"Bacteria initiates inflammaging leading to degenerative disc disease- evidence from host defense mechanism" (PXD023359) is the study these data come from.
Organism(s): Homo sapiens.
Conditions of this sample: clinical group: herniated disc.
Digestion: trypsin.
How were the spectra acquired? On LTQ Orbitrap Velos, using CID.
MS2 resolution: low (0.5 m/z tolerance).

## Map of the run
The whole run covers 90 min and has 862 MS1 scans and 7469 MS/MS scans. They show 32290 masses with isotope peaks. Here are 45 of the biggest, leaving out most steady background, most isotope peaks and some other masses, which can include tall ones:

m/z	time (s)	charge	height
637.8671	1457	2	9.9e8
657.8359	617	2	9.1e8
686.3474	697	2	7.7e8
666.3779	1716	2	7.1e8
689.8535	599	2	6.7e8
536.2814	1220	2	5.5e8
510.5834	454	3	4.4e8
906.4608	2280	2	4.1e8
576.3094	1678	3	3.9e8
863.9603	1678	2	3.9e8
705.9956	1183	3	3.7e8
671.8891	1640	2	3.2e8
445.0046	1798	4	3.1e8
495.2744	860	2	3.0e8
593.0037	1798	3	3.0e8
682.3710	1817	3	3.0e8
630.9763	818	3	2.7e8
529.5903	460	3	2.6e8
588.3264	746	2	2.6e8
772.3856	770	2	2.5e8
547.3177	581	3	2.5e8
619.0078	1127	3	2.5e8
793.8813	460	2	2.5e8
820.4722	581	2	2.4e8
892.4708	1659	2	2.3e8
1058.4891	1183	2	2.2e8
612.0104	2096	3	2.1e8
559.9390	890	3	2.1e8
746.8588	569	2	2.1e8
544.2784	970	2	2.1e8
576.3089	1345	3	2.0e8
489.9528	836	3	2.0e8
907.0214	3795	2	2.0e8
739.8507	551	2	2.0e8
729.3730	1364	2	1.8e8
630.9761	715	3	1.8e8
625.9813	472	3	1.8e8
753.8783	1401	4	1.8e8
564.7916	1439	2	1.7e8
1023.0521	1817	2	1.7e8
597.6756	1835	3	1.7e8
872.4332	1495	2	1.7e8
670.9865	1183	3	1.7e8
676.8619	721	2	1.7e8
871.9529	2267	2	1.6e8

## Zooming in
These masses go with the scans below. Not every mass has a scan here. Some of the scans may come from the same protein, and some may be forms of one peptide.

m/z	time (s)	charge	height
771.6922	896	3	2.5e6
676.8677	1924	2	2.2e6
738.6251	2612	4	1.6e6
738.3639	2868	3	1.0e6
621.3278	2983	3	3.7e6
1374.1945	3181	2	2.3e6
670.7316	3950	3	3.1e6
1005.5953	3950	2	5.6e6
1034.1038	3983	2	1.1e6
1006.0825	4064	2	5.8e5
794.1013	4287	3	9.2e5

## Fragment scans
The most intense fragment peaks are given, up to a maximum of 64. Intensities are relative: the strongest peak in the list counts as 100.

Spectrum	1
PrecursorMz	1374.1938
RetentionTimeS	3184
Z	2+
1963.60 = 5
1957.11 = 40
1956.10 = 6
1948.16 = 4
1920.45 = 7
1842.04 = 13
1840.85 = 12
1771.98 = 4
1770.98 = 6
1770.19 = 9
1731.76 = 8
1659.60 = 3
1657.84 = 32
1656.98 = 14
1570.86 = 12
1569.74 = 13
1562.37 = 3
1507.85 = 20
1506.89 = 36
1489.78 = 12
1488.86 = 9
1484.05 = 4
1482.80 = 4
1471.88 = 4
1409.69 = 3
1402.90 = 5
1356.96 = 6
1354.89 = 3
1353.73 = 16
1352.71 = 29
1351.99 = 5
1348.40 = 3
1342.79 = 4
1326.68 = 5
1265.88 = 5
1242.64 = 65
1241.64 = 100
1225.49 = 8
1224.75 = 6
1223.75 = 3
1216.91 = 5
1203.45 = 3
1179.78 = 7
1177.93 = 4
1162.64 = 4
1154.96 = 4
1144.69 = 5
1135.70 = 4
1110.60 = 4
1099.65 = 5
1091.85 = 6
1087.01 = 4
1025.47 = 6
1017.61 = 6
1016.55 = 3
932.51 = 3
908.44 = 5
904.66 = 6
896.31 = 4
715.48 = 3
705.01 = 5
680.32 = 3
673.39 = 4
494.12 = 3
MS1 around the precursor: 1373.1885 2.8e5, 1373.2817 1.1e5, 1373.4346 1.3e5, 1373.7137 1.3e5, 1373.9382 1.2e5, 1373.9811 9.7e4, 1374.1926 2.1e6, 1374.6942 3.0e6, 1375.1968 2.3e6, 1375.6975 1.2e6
Marked peaks:
673.39  y6
1016.55  y9 +LDD
1144.69  y11 +GA
1241.64  y12 +P
1482.80  y14 +LQ
1569.74  y15 +S
1656.98  y16 +S
1770.19  y17 +L
1840.85  y18 +A
1956.10  y19 +N(deam)
1506.89  b13
1731.76  b16 +PGA
1223.75  y12-H2O
1352.71  y13-NH3
1488.86  b13-H2O
1489.78  b13-NH3
1242.64  y12+i
1353.73  y13-NH3+i
1507.85  b13+i
1570.86  y15+i
1842.04  y18+i
Best match: WLYLSEN(deam)ALSSLQPGALDDVENLAK, likely, 65%; or WLYLSENALSSLQ(deam)PGALDDVENLAK, long shot, 25%
The site of the modification is ambiguous.

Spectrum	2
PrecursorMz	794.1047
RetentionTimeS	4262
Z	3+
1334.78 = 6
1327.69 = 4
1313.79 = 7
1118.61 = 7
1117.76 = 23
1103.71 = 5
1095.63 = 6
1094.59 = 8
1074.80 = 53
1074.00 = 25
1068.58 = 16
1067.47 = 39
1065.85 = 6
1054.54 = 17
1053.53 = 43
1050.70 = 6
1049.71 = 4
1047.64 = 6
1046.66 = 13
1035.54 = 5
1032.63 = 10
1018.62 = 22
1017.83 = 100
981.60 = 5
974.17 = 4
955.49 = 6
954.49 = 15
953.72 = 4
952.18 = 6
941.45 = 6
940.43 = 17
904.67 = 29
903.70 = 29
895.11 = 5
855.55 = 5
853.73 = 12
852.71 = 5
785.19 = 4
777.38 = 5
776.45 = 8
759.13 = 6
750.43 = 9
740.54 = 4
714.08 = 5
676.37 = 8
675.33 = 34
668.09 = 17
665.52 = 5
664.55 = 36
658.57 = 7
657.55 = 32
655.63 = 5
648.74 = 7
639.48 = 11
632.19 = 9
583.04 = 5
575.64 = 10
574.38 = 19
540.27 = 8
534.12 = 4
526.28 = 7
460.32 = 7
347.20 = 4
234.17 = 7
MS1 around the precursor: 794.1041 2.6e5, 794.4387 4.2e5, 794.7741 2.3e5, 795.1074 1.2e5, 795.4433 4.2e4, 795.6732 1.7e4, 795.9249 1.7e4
Marked peaks: no assignments
Best match: no reliable match

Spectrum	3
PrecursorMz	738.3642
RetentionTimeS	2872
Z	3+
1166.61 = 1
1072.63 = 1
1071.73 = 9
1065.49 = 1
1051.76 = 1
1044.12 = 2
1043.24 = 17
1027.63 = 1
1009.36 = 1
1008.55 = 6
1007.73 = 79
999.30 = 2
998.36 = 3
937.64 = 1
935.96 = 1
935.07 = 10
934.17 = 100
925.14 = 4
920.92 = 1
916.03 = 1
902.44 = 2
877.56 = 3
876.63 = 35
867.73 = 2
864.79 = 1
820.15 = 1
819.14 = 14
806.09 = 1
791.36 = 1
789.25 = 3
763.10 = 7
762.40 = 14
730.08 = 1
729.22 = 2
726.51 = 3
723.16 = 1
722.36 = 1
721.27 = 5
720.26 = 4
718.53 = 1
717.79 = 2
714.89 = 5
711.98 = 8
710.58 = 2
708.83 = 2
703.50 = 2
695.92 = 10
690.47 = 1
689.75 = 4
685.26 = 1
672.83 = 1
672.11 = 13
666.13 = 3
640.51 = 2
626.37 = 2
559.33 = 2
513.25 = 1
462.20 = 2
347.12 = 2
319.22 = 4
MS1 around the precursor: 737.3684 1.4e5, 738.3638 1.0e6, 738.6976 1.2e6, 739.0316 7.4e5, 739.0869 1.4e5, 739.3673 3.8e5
Marked peaks:
789.25  y6
902.44  y7 +L
640.51  y10²⁺ +LTY
711.98  y11²⁺ +E(me)
762.40  y12²⁺ +T
819.14  y13²⁺ +L
876.63  y14²⁺ +D
934.17  y15²⁺ +D
1007.73  y16²⁺ +F
1043.24  y17²⁺ +A
695.92  y17³⁺
1071.73  y18²⁺ +G
714.89  y18³⁺
925.14  y15-H2O²⁺
559.33  b6-H2O
319.22  a4
672.11  y16³⁺ or b7-H2O
Best match: AGAFDDLTE(me)LTYLYLDHNK, likely, 80%

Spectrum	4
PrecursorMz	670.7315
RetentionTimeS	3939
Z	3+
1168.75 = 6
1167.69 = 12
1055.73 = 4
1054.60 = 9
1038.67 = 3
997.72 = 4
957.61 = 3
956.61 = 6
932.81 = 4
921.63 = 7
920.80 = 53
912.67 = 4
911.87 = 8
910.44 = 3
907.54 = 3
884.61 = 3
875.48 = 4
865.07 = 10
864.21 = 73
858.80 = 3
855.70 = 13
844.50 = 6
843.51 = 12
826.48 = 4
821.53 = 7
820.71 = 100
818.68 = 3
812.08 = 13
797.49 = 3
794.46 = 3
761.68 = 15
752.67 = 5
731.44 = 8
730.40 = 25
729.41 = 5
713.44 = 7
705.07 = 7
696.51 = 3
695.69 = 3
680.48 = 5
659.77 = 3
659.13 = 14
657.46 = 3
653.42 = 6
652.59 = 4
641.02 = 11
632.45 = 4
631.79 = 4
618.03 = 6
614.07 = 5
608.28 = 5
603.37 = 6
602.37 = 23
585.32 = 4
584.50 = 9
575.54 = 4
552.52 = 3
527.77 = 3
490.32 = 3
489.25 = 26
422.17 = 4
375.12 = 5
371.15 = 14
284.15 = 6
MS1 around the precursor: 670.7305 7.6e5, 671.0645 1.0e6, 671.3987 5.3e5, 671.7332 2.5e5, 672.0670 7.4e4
Marked peaks:
375.12  y3 +NNK
489.25  y4 +N
602.37  y5 +L
730.40  y6 +Q
843.51  y7 +L
956.61  y8 +I
552.52  y9²⁺ +F
820.71  y14²⁺
864.21  y15²⁺ +S
920.80  y16²⁺ +L
284.15  b3 +GLL
371.15  b4 +S
680.48  b7 +PLV
794.46  b8 +N
907.54  b9 +L
1054.60  b10 +F
1167.69  b11 +I
584.50  b11²⁺
641.02  b12²⁺ +L
705.07  b13²⁺ +Q
761.68  b14²⁺ +L
826.48  y7-NH3
490.32  y4+i
603.37  y5+i
731.44  y6+i
844.50  y7+i
957.61  y8+i
1055.73  b10+i
1168.75  b11+i
Best match: GLLSPLVNLFILQLNNNK, near certain, 99%

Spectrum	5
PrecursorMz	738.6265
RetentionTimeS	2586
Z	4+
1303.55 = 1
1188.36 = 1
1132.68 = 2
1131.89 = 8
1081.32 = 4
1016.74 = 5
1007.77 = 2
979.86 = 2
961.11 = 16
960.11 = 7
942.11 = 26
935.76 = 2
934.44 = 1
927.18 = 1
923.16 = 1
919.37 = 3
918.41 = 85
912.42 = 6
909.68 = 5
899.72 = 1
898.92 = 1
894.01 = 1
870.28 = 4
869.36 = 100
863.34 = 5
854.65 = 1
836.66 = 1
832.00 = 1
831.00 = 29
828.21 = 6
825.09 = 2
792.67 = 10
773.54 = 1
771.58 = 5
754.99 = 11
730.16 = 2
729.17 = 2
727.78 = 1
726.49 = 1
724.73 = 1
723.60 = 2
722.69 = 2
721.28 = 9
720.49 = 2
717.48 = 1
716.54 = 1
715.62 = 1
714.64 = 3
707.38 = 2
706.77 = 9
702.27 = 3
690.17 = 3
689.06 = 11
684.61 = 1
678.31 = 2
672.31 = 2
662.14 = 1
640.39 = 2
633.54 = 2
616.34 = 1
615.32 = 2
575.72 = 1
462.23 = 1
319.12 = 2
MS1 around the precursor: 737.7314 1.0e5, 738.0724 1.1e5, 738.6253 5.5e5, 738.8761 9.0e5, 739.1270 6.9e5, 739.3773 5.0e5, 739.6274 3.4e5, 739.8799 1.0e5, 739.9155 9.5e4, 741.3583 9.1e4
Marked peaks:
615.32  y5
714.64  y6 +V
771.58  y12²⁺
828.21  y13²⁺ +L
909.68  y14²⁺ +Y
960.11  y15²⁺ +T
1016.74  y16²⁺ +L
678.31  y16³⁺
1081.32  y17²⁺ +E
721.28  y17³⁺
1131.89  y18²⁺ +T
754.99  y18³⁺
792.67  y19³⁺ +L
831.00  y20³⁺ +D
869.36  y21³⁺ +D
918.41  y22³⁺ +F
942.11  y23³⁺ +A
961.11  y24³⁺ +G
616.34  y5+i
715.62  y6+i
Best match: AGAFDDLTELTYLYLDH(cam)NKVTELPR, toss-up, 60%; or AGAFDDLTELTYLYLDHNK(cam)VTELPR, long shot, 10%
The site of the modification is ambiguous.

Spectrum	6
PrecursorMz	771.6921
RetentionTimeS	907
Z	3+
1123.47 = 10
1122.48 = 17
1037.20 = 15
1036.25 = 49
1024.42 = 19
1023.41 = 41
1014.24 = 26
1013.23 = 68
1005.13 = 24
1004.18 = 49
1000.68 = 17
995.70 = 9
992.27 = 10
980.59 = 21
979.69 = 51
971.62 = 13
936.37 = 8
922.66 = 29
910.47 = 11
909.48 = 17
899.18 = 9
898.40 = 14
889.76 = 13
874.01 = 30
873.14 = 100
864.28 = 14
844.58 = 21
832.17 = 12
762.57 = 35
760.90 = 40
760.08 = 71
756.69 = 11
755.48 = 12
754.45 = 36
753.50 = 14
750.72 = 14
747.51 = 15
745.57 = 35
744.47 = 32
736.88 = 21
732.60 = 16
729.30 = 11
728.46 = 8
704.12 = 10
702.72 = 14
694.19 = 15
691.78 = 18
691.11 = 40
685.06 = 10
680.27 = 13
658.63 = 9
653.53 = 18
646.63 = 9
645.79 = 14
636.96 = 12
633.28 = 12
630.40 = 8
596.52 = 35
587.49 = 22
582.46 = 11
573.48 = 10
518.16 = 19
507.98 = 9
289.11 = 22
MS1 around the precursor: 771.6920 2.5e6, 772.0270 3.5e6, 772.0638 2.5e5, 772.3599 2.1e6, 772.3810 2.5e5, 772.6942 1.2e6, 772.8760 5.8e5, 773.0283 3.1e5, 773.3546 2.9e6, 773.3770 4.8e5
Marked peaks:
289.11  y2 +NR
518.16  y4 +ND
633.28  y5 +D
762.57  y6 +E
909.48  y7 +F
1023.41  y8 +N
1122.48  y9 +V
630.40  y10²⁺ +H
704.12  y11²⁺ +F
747.51  y12²⁺ +S
844.58  y13²⁺ +H(cam)
873.14  y14²⁺ +G
582.46  y14³⁺
922.66  y15²⁺ +V
979.69  y16²⁺ +N
653.53  y16³⁺
1036.25  y17²⁺ +I
691.11  y17³⁺
596.52  b10²⁺
645.79  b11²⁺ +V
702.72  b12²⁺ +N
898.40  b15²⁺ +FED
1013.23  b17²⁺ +ND
1004.18  b17-H2O²⁺
910.47  y7+i
1024.42  y8+i
1123.47  y9+i
Best match: EIINVGH(cam)SFHVNFEDNDNR, likely, 65%; or EIINVGHSFH(cam)VNFEDNDNR, long shot, 25%
The site of the modification is ambiguous.

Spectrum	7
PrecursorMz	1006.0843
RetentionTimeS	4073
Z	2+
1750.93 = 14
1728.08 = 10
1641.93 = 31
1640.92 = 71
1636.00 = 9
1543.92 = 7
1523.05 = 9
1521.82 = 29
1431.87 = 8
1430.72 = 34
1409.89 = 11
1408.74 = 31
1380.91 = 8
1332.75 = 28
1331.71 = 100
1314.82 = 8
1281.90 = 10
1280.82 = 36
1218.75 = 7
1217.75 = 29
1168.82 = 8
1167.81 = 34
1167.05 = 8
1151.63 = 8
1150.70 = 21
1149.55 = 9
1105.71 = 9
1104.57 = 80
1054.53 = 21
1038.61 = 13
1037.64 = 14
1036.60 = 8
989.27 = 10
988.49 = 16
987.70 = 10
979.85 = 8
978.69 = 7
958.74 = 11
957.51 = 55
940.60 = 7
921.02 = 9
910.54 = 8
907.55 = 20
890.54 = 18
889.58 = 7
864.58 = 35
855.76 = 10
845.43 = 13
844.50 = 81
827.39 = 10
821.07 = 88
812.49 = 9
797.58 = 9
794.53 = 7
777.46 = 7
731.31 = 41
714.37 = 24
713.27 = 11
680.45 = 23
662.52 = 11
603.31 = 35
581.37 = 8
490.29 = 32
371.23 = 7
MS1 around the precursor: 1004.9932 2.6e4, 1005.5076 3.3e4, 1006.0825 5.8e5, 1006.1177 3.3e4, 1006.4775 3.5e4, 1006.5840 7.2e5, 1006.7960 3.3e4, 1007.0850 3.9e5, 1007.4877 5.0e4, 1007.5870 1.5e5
Relative to scan 4, the neutral mass is about 0.98 Da heavier. Shared peaks include scan 4's b7, b8, b9, b10, b11, y14²⁺, y15²⁺ and y16²⁺.
Marked peaks:
490.29  y4
603.31  y5 +L
731.31  y6 +Q
844.50  y7 +L
957.51  y8 +I
1104.57  y9 +F
1217.75  y10 +L
1331.71  y11 +N
1430.72  y12 +V
1543.92  y13 +L
1640.92  y14 +P
821.07  y14²⁺
1728.08  y15 +S
864.58  y15²⁺
921.02  y16²⁺ +L
371.23  b4
581.37  b6 +PL
680.45  b7 +V
794.53  b8 +N
907.55  b9 +L
1054.53  b10 +F
1167.81  b11 +I
1280.82  b12 +L
1408.74  b13 +Q
1521.82  b14 +L
1636.00  b15 +N
1750.93  b16 +N(deam)
713.27  y6-H2O
714.37  y6-NH3
827.39  y7-NH3
940.60  y8-NH3
662.52  b7-H2O
777.46  b8-NH3
889.58  b9-H2O
890.54  b9-NH3
1036.60  b10-H2O
1037.64  b10-NH3
1150.70  b11-NH3
845.43  y7+i
1105.71  y9+i
1151.63  b11-NH3+i
1168.82  b11+i
1218.75  y10+i
1281.90  b12+i
1332.75  y11+i
1409.89  b13+i
1431.87  y12+i
1641.93  y14+i
Best match: GLLSPLVNLFILQLNN(deam)NK, likely, 75%; or GLLSPLVNLFILQLNNN(deam)K, long shot, 15%; or GLLSPLVNLFILQLN(deam)NNK, long shot, 10%
The site of the modification is ambiguous.

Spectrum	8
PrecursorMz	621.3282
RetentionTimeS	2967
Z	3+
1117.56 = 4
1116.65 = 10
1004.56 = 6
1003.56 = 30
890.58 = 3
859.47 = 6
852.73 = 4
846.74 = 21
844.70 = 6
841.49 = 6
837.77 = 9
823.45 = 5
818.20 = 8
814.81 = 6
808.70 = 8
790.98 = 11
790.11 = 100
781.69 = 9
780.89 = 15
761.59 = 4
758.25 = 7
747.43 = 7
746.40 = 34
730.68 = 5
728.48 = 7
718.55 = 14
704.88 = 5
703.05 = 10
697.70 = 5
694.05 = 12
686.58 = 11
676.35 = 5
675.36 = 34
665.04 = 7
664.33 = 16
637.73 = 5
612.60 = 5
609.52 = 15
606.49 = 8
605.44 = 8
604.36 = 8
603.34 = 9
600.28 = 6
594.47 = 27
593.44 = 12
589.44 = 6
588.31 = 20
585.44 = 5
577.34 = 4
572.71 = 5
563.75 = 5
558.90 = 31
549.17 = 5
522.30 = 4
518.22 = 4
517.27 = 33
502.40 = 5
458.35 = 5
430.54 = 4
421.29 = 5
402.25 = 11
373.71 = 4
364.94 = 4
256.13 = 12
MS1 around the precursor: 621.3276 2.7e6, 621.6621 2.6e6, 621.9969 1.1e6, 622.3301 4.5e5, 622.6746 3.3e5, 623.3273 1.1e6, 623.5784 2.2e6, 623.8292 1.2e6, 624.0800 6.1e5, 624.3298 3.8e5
Marked peaks:
1003.56  y9
502.40  y9²⁺
1116.65  y10 +I
558.90  y10²⁺
594.47  y11²⁺ +A
675.36  b5
746.40  b6 +A
859.47  b7 +I
844.70  b15²⁺
728.48  b6-H2O
841.49  b7-H2O
676.35  b5+i
747.43  b6+i
1004.56  y9+i
1117.56  y10+i
Best match: LEREFAIQSQITEAAR, toss-up, 55%; or DLRTTPETTTAAPKMTK, long shot, 5%
More than one sequence is compatible with the scan.

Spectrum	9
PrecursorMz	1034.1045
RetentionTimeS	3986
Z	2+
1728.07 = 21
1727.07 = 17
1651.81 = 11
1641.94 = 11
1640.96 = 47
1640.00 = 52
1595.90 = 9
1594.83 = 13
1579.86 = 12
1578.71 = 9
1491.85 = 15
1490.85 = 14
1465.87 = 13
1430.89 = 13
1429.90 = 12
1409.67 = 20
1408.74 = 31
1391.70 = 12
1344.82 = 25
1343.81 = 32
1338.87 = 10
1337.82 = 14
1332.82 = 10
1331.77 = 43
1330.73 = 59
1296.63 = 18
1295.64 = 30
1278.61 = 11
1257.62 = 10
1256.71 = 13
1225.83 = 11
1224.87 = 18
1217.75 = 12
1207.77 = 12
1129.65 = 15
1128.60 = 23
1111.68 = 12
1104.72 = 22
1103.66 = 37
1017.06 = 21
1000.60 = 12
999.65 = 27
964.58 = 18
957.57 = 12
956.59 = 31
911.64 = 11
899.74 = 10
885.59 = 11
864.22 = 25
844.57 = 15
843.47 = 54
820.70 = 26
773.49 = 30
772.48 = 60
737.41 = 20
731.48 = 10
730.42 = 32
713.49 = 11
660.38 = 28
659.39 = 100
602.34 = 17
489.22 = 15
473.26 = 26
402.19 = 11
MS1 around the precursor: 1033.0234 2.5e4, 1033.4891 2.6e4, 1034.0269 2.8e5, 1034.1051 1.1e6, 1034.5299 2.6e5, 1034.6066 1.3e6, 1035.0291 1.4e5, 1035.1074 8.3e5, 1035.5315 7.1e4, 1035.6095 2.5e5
Against scan 4, the neutral mass is about 57.02 Da heavier. The peaks in common include that scan's y4, y5, y6, y7, y8, y14²⁺ and y15²⁺. Moved by the same mass: scan 4's b7 to 737.41, b9 to 964.58, b10 to 1111.68, b11 to 1224.87.
Marked peaks:
489.22  y4
602.34  y5 +L
730.42  y6 +Q
843.47  y7 +L
956.59  y8 +I
1103.66  y9 +F
1330.73  y11 +NL
1429.90  y12 +V
1640.00  y14 +PL
820.70  y14²⁺
1727.07  y15 +S
864.22  y15²⁺
737.41  b7
964.58  b9 +NL
1111.68  b10 +F
1224.87  b11 +I
1337.82  b12 +L
1465.87  b13 +Q
713.49  y6-NH3
1207.77  b11-NH3
731.48  y6+i
844.57  y7+i
957.57  y8+i
1104.72  y9+i
1225.83  b11+i
1331.77  y11+i
1338.87  b12+i
1430.89  y12+i
1640.96  y14+i
1728.07  y15+i
Best match: (cam)-GLLSPLVNLFILQLNNNK, likely, 70%

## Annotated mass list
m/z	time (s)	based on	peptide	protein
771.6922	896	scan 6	EIINVGH(cam)SFHVNFEDNDNR (site uncertain)	CA1
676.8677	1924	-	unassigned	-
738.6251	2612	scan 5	AGAFDDLTELTYLYLDH(cam)NKVTELPR (uncertain)	CHAD, if the peptide is right
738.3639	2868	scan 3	AGAFDDLTE(me)LTYLYLDHNK (uncertain)	CHAD, if the peptide is right
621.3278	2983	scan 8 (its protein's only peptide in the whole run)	LEREFAIQSQITEAAR (uncertain)	FRMD4A, if the peptide is right (rests on one peptide)
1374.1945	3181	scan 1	WLYLSEN(deam)ALSSLQPGALDDVENLAK (site uncertain)	CHAD
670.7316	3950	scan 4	GLLSPLVNLFILQLNNNK	CHAD
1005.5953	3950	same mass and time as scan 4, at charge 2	GLLSPLVNLFILQLNNNK	CHAD
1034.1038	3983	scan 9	(cam)-GLLSPLVNLFILQLNNNK (uncertain)	CHAD, if the peptide is right
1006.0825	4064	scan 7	GLLSPLVNLFILQLNN(deam)NK (site uncertain)	CHAD
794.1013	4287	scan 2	unassigned	-

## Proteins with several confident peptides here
- Scans 1, 4 and 7: 2 peptides of Chondroadherin (CHAD, O15335). These scans cover residues 141-158 and 175-199 of its 359 residues. Scans 3, 5 and 9 may belong here too.